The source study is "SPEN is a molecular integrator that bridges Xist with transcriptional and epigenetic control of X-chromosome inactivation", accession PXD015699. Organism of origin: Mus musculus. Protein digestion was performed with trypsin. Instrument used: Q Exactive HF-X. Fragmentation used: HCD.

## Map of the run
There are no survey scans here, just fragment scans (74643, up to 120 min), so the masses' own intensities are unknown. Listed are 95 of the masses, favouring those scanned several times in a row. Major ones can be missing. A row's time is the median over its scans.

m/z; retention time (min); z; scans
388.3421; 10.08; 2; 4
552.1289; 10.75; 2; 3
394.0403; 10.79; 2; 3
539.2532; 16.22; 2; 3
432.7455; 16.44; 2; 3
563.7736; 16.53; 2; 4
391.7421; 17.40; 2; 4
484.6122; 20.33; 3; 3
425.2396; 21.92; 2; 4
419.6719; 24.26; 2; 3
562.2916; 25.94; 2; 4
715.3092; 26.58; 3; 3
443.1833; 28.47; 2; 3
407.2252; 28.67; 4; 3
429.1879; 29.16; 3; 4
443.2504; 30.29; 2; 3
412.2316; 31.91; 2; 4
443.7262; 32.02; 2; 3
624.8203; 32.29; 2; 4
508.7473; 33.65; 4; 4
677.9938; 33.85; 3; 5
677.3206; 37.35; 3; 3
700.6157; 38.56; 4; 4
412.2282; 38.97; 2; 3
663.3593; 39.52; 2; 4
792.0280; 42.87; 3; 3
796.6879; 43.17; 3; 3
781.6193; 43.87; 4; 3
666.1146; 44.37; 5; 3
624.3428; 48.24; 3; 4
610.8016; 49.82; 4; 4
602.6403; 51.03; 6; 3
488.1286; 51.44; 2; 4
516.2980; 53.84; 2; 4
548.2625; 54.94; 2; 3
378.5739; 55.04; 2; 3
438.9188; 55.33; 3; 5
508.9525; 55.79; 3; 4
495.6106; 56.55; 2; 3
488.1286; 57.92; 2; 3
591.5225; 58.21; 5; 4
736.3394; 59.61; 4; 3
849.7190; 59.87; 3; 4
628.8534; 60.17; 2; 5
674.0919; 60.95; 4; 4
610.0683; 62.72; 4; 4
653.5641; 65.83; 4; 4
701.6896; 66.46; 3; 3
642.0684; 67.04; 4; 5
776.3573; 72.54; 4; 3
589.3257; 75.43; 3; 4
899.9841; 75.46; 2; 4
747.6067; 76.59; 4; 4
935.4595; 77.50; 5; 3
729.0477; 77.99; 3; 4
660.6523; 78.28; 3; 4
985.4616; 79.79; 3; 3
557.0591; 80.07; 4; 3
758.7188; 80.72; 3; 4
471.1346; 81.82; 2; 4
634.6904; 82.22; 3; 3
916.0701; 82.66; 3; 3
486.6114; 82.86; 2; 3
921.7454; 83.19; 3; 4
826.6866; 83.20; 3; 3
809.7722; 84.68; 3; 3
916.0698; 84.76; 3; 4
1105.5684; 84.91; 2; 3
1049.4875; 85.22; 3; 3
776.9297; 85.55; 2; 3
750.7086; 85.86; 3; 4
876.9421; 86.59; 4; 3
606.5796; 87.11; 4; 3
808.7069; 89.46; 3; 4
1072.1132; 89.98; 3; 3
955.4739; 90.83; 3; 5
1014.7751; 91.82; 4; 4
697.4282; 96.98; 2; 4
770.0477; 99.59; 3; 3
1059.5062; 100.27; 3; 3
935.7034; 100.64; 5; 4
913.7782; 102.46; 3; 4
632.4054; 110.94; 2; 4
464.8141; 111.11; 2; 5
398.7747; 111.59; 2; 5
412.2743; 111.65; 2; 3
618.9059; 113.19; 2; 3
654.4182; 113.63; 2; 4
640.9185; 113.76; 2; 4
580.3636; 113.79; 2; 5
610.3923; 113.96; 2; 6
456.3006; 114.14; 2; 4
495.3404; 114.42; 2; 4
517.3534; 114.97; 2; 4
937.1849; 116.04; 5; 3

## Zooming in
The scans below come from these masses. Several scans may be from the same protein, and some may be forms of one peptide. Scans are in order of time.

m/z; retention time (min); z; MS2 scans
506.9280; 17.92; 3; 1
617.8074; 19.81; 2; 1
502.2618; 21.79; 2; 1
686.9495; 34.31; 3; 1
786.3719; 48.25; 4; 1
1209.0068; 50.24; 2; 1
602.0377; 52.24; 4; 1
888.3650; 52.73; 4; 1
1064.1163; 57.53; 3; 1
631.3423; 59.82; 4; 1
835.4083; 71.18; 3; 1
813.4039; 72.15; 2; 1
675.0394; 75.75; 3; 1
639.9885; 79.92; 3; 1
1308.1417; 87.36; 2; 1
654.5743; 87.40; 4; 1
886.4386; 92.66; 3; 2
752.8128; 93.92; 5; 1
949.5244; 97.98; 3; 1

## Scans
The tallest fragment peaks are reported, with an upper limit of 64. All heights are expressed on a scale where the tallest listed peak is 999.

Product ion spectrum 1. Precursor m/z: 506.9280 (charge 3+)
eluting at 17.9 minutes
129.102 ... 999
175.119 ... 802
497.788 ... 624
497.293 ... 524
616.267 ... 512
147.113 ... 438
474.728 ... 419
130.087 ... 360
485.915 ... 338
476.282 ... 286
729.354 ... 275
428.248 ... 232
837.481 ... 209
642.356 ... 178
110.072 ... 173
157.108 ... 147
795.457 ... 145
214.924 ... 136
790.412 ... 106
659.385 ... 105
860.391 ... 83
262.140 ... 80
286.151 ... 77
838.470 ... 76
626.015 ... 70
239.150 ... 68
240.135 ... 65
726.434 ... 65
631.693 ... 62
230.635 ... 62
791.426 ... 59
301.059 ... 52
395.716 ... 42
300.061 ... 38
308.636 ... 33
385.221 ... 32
Sequence: QRDSEIMQQKQK
Chance of being right: 0.90
Source protein: Small EDRK-rich factor 2 (Serf2, P84102) (or a close relative)
Peak annotations:
129.102	y1-H2O
130.087	y1-NH3
147.113	y1
308.636	b5++
385.221	internal QQK
395.716	y6++
616.267	b5
642.356	y5-NH3
659.385	y5
729.354	b6
790.412	y6
860.391	b7

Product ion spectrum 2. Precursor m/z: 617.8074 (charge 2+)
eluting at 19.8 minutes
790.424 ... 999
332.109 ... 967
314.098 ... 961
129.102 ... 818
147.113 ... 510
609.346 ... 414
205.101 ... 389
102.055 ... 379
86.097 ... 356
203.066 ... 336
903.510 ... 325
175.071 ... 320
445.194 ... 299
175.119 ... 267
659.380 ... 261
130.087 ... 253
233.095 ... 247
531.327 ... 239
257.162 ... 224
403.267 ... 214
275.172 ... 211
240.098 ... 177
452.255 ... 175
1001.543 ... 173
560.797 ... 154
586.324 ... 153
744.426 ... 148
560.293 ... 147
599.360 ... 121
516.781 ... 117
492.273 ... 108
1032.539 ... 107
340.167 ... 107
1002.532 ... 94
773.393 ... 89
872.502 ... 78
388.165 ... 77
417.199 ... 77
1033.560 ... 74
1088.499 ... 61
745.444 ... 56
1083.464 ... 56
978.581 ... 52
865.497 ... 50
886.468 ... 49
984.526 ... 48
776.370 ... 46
Against scan 1, the neutral mass is about 284.16 Da lighter. The peaks in common include that scan's y1, y5 and y6. Moved by the same mass: scan 1's b5 to 332.109 (b3 here), b6 to 445.194 (b4 here).
Sequence: DSEIMQQKQK
Chance of being right: 0.99
Source protein: Small EDRK-rich factor 2 (Serf2, P84102) (or a close relative)
Peak annotations:
86.097	immonium L/I
102.055	immonium E
129.102	y1-H2O
130.087	y1-NH3
147.113	y1
175.071	a2
203.066	b2
257.162	y2-H2O
275.172	y2
314.098	b3-H2O
332.109	b3
388.165	internal MQQ
403.267	y3
417.199	a4
445.194	b4
452.255	y7++
516.781	y8++
531.327	y4
560.293	y9++
560.797	y9++ iso1
659.380	y5
773.393	y6-NH3
790.424	y6
886.468	y7-NH3
903.510	y7
1032.539	y8
1088.499	b9

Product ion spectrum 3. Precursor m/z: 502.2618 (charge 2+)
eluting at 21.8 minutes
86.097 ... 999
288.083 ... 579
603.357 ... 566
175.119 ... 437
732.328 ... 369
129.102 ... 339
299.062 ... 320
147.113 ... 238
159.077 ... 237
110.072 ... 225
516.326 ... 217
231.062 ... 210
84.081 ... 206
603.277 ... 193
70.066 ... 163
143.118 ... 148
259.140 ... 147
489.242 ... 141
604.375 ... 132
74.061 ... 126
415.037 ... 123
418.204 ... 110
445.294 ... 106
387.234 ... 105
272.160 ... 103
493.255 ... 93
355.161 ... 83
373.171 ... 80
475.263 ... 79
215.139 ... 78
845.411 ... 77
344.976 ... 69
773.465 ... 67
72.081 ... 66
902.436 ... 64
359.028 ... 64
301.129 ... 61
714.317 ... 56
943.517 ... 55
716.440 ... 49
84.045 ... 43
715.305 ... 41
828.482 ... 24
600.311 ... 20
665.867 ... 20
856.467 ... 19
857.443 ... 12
Sequence: DDGLSAAARK
Chance of being right: 0.99
Source protein: Small EDRK-rich factor 2 (Serf2, P84102)
Peak annotations:
84.081	immonium K-NH3
86.097	immonium L/I
129.102	y1-H2O
147.113	y1
159.077	internal SA
231.062	b2
272.160	internal LSA
288.083	b3
373.171	internal DGLS
387.234	y8++
493.255	parent-H2O++
516.326	y5
603.357	y6
716.440	y7
773.465	y8

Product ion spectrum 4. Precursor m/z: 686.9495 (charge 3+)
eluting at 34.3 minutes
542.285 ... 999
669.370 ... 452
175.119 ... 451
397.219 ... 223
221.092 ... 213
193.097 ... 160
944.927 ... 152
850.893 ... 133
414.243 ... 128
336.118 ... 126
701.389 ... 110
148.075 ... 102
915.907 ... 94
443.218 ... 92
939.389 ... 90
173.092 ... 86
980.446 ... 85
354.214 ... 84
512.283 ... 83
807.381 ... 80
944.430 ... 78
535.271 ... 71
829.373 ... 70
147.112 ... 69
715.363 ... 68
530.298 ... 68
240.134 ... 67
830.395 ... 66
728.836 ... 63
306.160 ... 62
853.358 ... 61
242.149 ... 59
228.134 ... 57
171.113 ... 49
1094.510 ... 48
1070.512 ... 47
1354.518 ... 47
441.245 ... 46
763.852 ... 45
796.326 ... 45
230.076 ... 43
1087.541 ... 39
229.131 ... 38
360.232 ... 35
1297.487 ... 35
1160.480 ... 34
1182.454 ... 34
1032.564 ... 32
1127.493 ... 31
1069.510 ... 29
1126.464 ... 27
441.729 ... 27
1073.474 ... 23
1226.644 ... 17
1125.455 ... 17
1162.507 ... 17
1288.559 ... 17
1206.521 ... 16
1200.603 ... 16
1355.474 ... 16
Sequence: YGDGGSSFQSTTGHC[+31.9898]VHMR
Chance of being right: 0.80
Source protein: Heterogeneous nuclear ribonucleoprotein H2 (Hnrnph2, P70333), if the peptide is right
Peak annotations:
175.119	y1
193.097	a2
221.092	b2
230.076	internal GDG
306.160	y2
336.118	b3
443.218	y3
542.285	y4
853.358	y16-H2O++
939.389	y18-H2O++
1160.480	y10
1288.559	y11

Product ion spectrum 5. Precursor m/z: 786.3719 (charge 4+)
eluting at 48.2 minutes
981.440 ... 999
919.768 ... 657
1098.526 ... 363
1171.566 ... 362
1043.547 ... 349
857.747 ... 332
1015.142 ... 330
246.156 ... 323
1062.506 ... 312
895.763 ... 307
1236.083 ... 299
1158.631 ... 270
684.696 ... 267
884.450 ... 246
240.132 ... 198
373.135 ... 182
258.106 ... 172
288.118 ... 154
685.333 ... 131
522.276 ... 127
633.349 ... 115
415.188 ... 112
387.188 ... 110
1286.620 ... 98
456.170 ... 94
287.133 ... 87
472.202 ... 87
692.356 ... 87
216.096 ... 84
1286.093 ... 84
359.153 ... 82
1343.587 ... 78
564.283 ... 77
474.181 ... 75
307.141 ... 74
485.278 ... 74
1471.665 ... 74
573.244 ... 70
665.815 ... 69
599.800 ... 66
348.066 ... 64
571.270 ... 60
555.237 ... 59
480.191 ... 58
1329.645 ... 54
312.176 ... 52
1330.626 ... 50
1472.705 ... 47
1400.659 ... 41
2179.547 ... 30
Sequence: VTGEADVEFATHEDAVAAMAKDKANMQHR
Chance of being right: 0.99
Source protein: Heterogeneous nuclear ribonucleoprotein H2 (Hnrnph2, P70333)
Peak annotations:
240.132	b3-H2O
258.106	internal GEA
288.118	internal TGE
312.176	y2
359.153	internal TGEA
373.135	internal GEAD
387.188	b4
555.237	b6-H2O
564.283	y9++
571.270	y4
573.244	b6
599.800	y10++
685.333	y5
884.450	y7
895.763	y24+++
981.440	y27+++
1015.142	y28+++
1062.506	y19++
1171.566	y21++
1236.083	y22++
1286.620	b25++
1329.645	y11
1343.587	b26-NH3++
1471.665	y27++

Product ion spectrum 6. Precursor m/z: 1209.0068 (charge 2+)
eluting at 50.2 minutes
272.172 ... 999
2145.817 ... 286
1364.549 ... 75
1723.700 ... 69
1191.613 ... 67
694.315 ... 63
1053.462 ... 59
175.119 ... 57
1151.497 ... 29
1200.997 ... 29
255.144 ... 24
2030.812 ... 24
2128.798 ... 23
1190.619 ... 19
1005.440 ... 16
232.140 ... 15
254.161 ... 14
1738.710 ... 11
Sequence: no reliable match

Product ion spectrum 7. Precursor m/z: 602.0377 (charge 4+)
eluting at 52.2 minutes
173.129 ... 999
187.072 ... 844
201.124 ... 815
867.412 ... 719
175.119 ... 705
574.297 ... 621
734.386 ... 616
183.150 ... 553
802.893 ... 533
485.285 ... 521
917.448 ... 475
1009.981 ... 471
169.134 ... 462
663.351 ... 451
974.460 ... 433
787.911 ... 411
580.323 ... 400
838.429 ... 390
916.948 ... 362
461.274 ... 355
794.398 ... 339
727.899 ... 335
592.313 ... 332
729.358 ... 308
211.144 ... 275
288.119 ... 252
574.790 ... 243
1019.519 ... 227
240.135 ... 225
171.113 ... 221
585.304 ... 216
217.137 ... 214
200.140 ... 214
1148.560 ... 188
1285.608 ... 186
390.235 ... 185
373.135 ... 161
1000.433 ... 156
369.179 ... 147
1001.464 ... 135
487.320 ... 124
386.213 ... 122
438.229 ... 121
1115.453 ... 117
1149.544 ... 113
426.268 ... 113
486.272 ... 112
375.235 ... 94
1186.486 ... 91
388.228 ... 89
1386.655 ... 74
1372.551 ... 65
Relative to scan 5, this peptide measures about 737.34 Da lighter. Shifted by that mass, divided by the ion's charge: scan 5's y11 to 592.313 (y5 here), y21++ to 802.893 (y15++ here), y22++ to 867.412 (y16++ here).
Sequence: VTGEADVEFATHEDAVAAMAKDK
Chance of being right: 0.99
Source protein: Heterogeneous nuclear ribonucleoprotein H2 (Hnrnph2, P70333)
Peak annotations:
171.113	internal AV
173.129	a2
187.072	internal GE
200.140	internal AK
201.124	b2
240.135	b3-H2O
288.119	internal TGE
369.179	b4-H2O
373.135	internal GEAD
390.235	y3
461.274	y4
574.297	y5-H2O
574.790	y11++
592.313	y5
663.351	y6
729.358	y14++
734.386	y7
802.893	y15++
867.412	y16++
916.948	y17++
917.448	y17++ iso1
974.460	y18++
1001.464	b10-H2O
1009.981	y19++
1019.519	y10
1148.560	y11
1285.608	y12
1386.655	y13

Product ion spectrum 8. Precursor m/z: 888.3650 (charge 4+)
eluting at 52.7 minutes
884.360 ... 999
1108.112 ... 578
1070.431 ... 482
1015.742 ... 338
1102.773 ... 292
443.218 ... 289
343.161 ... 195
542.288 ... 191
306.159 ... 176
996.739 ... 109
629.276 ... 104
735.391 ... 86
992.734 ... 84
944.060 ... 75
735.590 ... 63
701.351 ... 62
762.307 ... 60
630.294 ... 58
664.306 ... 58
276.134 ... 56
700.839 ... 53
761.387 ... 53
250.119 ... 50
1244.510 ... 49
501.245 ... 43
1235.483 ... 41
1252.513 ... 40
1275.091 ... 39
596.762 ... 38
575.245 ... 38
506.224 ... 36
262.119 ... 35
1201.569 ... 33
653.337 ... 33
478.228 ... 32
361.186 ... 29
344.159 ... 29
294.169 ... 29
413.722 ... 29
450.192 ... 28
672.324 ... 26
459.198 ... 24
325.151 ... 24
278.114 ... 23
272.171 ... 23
Sequence: no peptide assigned

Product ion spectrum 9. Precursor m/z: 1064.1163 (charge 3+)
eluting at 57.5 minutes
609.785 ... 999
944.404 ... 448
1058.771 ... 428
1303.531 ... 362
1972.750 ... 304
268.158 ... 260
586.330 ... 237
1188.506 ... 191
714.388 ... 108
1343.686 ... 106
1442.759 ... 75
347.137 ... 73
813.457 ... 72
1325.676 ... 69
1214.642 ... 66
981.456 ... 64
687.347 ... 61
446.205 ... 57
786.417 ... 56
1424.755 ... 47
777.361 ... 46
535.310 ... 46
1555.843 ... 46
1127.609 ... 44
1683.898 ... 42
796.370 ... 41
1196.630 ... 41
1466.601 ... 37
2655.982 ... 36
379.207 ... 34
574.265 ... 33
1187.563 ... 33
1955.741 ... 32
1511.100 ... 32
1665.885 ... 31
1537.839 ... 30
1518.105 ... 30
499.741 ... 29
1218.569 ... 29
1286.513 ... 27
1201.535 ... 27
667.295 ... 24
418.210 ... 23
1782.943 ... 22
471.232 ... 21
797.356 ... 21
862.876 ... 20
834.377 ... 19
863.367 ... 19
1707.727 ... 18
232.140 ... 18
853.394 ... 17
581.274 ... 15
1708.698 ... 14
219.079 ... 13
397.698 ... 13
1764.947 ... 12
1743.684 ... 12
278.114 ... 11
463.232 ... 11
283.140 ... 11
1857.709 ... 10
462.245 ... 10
Sequence: R[+14.0157]GAYGGGYGGYDDYGGYNDGYGFGSDRFGR
Chance of being right: 0.85
Source protein: Heterogeneous nuclear ribonucleoprotein H2 (Hnrnph2, P70333)
Peak annotations:
232.140	y2
268.158	y4++
278.114	internal YN
379.207	y3
397.698	y7++
462.245	b4
471.232	y8++
499.741	y9++
535.310	y4
581.274	y10++
609.785	y11++
667.295	y12++
777.361	y7-NH3
796.370	b8
853.394	b9
862.876	y16++
944.404	y17++
981.456	y9-NH3
1188.506	b12
1201.535	y11-NH3
1218.569	y11
1286.513	b13-NH3
1303.531	b13
1466.601	b14
1955.741	b19-NH3

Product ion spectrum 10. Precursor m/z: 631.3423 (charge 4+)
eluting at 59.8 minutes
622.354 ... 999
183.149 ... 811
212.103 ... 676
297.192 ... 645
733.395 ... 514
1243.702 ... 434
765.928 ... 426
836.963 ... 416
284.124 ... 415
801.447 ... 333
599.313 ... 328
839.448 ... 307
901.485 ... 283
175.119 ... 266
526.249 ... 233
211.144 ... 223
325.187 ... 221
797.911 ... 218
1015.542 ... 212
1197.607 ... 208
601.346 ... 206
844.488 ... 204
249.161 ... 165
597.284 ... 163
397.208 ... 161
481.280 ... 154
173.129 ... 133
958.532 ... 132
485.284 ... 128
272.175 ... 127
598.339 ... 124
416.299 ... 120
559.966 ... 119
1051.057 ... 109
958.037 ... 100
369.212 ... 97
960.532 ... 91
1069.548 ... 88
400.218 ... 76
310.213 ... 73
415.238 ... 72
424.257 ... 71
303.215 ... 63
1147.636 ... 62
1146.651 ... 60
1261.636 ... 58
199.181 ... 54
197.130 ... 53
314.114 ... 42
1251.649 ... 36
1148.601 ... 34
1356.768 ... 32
Sequence: GGPIPADLEAASSLPSSKEVAELRK
Chance of being right: 0.99
Source protein: Mitotic spindle assembly checkpoint protein MAD1 (Mad1l1, Q9WTX8)
Peak annotations:
183.149	internal PI-CO
211.144	internal PI
212.103	b3
284.124	internal PAD
297.192	a4
303.215	y2
325.187	b4
397.208	internal IPAD
400.218	internal PSSK
415.238	y11+++
416.299	y3
526.249	internal PADLE
597.284	internal PADLEA
622.354	y11++
733.395	y21+++
765.928	y14++
801.447	y15++
836.963	y16++
844.488	y7
901.485	y17++
958.037	y18++
958.532	y18++ iso1
1015.542	y19++
1051.057	y20++
1146.651	y10
1243.702	y11
1261.636	b14-H2O

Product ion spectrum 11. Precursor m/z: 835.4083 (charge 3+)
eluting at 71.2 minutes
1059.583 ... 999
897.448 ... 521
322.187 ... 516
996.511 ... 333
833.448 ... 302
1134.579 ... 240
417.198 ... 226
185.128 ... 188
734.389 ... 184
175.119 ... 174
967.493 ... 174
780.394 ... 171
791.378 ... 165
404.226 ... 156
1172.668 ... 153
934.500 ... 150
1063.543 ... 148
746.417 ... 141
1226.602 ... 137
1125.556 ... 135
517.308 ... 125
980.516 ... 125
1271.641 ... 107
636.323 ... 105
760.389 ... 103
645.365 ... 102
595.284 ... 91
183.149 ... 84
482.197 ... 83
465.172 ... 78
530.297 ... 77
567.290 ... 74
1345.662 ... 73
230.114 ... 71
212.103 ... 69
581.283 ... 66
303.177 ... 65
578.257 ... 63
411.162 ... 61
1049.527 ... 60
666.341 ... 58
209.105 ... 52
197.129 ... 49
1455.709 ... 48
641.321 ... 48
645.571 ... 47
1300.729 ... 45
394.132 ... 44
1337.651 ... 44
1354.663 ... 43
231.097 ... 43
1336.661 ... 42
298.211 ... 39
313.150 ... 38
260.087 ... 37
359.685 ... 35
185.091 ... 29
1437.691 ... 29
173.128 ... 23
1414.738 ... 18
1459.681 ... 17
Sequence: AILGSYDSELTQTEYSTQLTQR
Chance of being right: 0.99
Source protein: Mitotic spindle assembly checkpoint protein MAD1 (Mad1l1, Q9WTX8)
Peak annotations:
175.119	y1
185.128	b2
298.211	b3
303.177	y2
404.226	y3
517.308	y4
645.365	y5
746.417	y6
833.448	y7
996.511	y8
1125.556	y9
1226.602	y10
1336.661	y11-H2O
1354.663	y11
1437.691	y12-H2O
1455.709	y12

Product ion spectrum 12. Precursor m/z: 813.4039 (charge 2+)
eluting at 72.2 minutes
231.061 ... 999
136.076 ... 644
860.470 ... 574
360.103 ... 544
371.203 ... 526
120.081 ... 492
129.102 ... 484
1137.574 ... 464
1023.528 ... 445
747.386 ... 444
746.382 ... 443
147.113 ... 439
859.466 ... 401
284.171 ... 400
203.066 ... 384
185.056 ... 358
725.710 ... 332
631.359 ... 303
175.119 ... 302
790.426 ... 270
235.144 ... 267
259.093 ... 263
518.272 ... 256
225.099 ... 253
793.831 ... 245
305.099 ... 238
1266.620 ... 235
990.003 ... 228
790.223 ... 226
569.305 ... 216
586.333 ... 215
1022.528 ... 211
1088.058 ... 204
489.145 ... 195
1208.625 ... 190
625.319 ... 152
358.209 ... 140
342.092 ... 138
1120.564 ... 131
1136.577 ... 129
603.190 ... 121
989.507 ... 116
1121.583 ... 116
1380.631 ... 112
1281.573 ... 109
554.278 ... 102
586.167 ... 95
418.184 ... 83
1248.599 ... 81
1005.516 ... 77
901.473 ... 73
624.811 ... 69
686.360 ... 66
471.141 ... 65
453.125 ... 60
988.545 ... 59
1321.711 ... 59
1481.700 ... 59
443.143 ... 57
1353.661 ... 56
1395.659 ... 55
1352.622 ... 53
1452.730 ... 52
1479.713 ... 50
Sequence: [+42.0106]-MMLSTEGREGFVVK
Chance of being right: 0.90
Source protein: Heterogeneous nuclear ribonucleoprotein H2 (Hnrnph2, P70333)
Peak annotations:
120.081	immonium F
129.102	y1-H2O
147.113	y1
305.099	b2
418.184	b3
1121.583	y10
1208.625	y11
1281.573	b11
1321.711	y12
1380.631	b12
1452.730	y13
1479.713	b13

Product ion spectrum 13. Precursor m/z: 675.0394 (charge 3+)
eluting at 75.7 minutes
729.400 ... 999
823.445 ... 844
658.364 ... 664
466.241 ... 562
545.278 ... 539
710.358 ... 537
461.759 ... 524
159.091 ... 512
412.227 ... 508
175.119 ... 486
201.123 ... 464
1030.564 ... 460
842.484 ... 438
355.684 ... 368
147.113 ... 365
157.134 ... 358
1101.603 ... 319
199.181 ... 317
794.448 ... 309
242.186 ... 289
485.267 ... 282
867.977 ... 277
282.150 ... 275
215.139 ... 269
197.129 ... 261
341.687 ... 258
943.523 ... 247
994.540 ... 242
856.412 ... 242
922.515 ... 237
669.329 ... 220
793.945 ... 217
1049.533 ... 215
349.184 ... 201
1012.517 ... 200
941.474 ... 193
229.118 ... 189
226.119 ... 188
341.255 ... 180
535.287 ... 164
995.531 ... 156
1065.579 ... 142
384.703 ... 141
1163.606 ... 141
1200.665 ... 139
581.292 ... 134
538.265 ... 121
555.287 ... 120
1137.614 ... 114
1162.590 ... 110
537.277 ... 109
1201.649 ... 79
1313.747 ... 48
Sequence: HLTNPFLVASTLALQQNR
Chance of being right: 0.99
Source protein: Zinc finger protein 346 (Zfp346, E9Q7N8)
Peak annotations:
175.119	y1
197.129	internal LT-H2O
215.139	internal LT
282.150	b5++
355.684	b6++
412.227	b7++
461.759	b8++
466.241	b4
545.278	y4
658.364	y5
710.358	b6
729.400	y6
823.445	b7
842.484	y7
867.977	b16++
922.515	b8
943.523	y8
1030.564	y9
1101.603	y10
1200.665	y11
1313.747	y12

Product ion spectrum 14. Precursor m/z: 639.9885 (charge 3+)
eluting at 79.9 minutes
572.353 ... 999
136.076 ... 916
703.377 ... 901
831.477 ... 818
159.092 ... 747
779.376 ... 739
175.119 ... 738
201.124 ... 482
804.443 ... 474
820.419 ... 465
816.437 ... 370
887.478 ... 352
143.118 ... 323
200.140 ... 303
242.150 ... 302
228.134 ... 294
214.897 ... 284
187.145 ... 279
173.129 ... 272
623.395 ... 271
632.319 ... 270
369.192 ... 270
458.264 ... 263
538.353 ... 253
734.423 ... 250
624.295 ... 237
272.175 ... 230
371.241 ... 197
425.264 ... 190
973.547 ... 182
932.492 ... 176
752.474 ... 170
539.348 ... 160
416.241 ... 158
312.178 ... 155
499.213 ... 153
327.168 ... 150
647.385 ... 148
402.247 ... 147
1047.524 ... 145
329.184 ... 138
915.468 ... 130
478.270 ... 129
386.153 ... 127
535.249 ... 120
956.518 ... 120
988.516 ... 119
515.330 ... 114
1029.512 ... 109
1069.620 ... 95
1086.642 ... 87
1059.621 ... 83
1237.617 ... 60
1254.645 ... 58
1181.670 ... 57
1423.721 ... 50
Sequence: LQSWENLDQTMGLNLR
Chance of being right: 0.99
Source protein: Mitotic spindle assembly checkpoint protein MAD1 (Mad1l1, Q9WTX8)
Peak annotations:
159.092	immonium W
175.119	y1
242.150	b2
329.184	b3
402.247	y3
515.330	y4
572.353	y5
804.443	y7
915.468	y8-NH3
932.492	y8
1029.512	y9-H2O
1047.524	y9

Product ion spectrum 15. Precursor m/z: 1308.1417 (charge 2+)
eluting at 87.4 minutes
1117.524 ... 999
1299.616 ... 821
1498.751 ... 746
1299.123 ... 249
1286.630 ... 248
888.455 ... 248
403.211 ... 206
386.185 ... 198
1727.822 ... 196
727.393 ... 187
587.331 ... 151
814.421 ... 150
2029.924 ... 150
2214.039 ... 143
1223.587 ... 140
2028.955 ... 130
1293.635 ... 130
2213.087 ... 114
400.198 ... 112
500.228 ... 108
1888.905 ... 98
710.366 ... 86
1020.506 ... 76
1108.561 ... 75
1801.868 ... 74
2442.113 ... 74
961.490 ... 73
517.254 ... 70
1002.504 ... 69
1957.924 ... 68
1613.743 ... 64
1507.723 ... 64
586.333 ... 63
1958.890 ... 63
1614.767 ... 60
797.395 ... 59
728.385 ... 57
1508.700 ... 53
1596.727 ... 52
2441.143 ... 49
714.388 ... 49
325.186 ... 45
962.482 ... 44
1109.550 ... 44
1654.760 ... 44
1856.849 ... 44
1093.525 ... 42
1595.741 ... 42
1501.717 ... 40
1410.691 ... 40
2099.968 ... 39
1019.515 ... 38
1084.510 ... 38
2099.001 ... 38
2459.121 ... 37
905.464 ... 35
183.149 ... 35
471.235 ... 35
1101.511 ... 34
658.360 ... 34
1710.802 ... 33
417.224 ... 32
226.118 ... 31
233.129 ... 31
Sequence: GLPYRATENDIYNFFSPLNPMR
Chance of being right: 0.99
Source protein: Heterogeneous nuclear ribonucleoprotein H2 (Hnrnph2, P70333)
Peak annotations:
325.186	internal PLN
386.185	y3-NH3
403.211	y3
417.224	internal PYR
500.228	y4-NH3
517.254	y4
587.331	b5
658.360	b6
710.366	y6-NH3
727.393	y6
797.395	y7-NH3
814.421	y7
888.455	b8
961.490	y8
1002.504	b9
1084.510	y18-NH3++
1108.561	y9
1117.524	b10
1299.123	parent-H2O++
1299.616	parent-NH3++
1498.751	y12
1507.723	b13
1595.741	y13-H2O
1596.727	y13-NH3
1654.760	b14
1710.802	y14-NH3
1727.822	y14
1801.868	b15
1856.849	y15
1888.905	b16
1957.924	y16
2028.955	y17
2099.001	b18
2213.087	b19
2441.143	b21

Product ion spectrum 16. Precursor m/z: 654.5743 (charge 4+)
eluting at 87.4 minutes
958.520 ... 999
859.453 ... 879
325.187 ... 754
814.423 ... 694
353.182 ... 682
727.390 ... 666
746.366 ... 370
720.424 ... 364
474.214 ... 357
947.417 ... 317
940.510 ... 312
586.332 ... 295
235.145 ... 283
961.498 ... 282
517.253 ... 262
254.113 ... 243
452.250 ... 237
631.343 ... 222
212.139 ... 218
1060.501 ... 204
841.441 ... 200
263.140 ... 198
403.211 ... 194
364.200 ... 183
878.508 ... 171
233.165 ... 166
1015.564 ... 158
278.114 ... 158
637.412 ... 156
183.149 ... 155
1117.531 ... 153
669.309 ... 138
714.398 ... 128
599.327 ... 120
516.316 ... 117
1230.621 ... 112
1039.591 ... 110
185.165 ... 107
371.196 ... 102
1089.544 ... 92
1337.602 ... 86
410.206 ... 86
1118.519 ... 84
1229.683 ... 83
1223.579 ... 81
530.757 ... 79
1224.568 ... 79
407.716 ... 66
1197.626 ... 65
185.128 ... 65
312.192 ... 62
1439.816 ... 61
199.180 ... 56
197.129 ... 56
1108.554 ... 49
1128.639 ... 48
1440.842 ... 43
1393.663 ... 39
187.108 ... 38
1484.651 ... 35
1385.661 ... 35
The same neutral mass as scan 15, in a different charge state and at about the same time. Shared peaks include scan 15's b10, y3, y4, y6, y7, y8 and y9.
Sequence: GLPYRATENDIYNFFSPLNPMR
Chance of being right: 0.90
Source protein: Heterogeneous nuclear ribonucleoprotein H2 (Hnrnph2, P70333)
Peak annotations:
325.187	internal PLN
364.200	y6++
403.211	y3
407.716	y7++
517.253	y4
727.390	y6
814.423	y7
961.498	y8
1108.554	y9
1117.531	b10
1230.621	b11
1385.661	y11
1393.663	b12

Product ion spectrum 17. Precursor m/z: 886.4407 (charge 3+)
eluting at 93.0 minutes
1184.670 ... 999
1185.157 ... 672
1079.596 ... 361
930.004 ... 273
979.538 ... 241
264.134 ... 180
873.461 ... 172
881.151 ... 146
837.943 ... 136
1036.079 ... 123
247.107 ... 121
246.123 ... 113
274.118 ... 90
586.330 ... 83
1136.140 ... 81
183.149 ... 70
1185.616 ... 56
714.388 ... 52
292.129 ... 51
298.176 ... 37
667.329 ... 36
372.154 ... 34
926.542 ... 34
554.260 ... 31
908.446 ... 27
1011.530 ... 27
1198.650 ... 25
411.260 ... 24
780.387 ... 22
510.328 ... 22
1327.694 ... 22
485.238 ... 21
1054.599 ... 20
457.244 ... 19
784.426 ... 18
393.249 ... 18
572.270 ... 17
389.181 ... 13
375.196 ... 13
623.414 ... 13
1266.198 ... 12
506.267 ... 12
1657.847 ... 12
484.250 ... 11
Sequence: unassigned

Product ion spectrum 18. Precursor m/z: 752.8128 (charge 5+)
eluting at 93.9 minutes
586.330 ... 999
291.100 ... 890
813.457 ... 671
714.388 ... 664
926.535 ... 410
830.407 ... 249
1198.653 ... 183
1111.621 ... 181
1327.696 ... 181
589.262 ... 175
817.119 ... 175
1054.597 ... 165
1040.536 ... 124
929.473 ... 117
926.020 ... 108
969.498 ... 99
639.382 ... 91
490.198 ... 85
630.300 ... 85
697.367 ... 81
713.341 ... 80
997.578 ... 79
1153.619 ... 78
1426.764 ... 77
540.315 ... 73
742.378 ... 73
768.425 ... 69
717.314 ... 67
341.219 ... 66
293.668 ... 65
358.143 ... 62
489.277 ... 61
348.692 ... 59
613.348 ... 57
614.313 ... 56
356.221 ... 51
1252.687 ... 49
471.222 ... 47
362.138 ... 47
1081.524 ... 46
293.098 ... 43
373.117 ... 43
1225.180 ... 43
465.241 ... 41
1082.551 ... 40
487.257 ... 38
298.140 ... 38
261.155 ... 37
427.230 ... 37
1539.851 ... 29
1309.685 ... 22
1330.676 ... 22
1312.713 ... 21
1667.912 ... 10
Sequence: IEIMPELADSLVPMEIKPGISLATVSAVLHTKDNK
Chance of being right: 0.60
Source protein: Integrator complex subunit 9 (Ints9, Q8K114), if the peptide is right
Peak annotations:
261.155	y2
356.221	b3
487.257	b4
713.341	b6
742.378	y6
817.119	y23+++
926.020	y18++
1081.524	b10-H2O
1225.180	y23++
1312.713	y12

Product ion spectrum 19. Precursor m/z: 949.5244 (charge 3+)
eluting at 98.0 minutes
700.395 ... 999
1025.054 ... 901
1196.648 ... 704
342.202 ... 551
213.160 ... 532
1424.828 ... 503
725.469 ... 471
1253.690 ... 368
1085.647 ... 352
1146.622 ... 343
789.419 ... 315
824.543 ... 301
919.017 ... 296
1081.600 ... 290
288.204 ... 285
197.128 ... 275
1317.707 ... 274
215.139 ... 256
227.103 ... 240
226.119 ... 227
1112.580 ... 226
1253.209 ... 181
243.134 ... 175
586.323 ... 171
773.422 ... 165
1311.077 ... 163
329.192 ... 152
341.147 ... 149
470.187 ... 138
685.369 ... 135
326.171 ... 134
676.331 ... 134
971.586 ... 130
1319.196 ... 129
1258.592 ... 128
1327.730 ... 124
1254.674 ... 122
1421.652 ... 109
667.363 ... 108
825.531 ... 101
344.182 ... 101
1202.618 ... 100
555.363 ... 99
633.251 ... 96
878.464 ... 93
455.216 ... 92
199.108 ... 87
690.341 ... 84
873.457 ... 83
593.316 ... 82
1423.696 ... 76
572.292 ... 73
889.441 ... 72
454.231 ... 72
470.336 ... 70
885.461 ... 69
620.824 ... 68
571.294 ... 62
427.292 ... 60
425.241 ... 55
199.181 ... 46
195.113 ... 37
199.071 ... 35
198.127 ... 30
Sequence: VLEITELPDGITRVEAEKLFGELFK
Chance of being right: 0.90
Source protein: R3H domain containing 1 (R3hdm1, E9Q9Q2)
Peak annotations:
213.160	b2
326.171	internal LPD
342.202	b3
344.182	internal EIT
455.216	internal ELPD
667.363	b6-H2O
685.369	b6
919.017	y16++
1025.054	y18++
1081.600	y19++
1196.648	y21++
1317.707	y23++
Likely also present: VSDKVM[+15.9949]IPQDEYPEINFVGLLIGPR, charge 3, m/z 949.16; its peaks: y3 329.192, y5 555.363, b6 676.331, y7 725.469, b7 789.419, y10 1085.647, b11 1258.592, y13 1424.828

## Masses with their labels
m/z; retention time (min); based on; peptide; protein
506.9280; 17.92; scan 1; QRDSEIMQQKQK; Serf2 (or a close relative)
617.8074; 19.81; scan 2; DSEIMQQKQK; Serf2 (or a close relative)
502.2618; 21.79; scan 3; DDGLSAAARK; Serf2
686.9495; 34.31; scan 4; YGDGGSSFQSTTGHC[+31.9898]VHMR (uncertain); Hnrnph2, if the peptide is right
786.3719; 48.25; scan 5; VTGEADVEFATHEDAVAAMAKDKANMQHR; Hnrnph2
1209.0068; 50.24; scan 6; no label; -
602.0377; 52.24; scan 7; VTGEADVEFATHEDAVAAMAKDK; Hnrnph2
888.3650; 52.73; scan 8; no label; -
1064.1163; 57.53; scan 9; R[+14.0157]GAYGGGYGGYDDYGGYNDGYGFGSDRFGR; Hnrnph2
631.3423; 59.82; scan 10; GGPIPADLEAASSLPSSKEVAELRK; Mad1l1
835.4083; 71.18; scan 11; AILGSYDSELTQTEYSTQLTQR; Mad1l1
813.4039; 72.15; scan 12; [+42.0106]-MMLSTEGREGFVVK; Hnrnph2
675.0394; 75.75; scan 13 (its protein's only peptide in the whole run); HLTNPFLVASTLALQQNR; Zfp346 (rests on one peptide)
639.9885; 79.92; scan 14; LQSWENLDQTMGLNLR; Mad1l1
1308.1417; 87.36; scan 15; GLPYRATENDIYNFFSPLNPMR; Hnrnph2
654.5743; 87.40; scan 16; GLPYRATENDIYNFFSPLNPMR; Hnrnph2
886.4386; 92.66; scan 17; no label; -
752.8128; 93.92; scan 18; IEIMPELADSLVPMEIKPGISLATVSAVLHTKDNK (uncertain); Ints9, if the peptide is right
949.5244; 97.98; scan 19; VLEITELPDGITRVEAEKLFGELFK; R3hdm1

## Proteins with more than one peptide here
- Scans 1, 2 and 3: 3 peptides of Small EDRK-rich factor 2 (Serf2, P84102). These scans cover residues 28-49 of its 59 residues. 2 of the peptides could also come from a close relative.
- Scans 5, 7, 9, 12, 15 and 16: 5 peptides of Heterogeneous nuclear ribonucleoprotein H2 (Hnrnph2, P70333). These scans cover residues 1-14, 233-262, 295-316 and 327-355 of its 449 residues. Scan 4 may belong here too.
- Scans 10, 11 and 14: 3 peptides of Mitotic spindle assembly checkpoint protein MAD1 (Mad1l1, Q9WTX8). These scans cover residues 314-329, 413-434 and 581-605 of its 717 residues.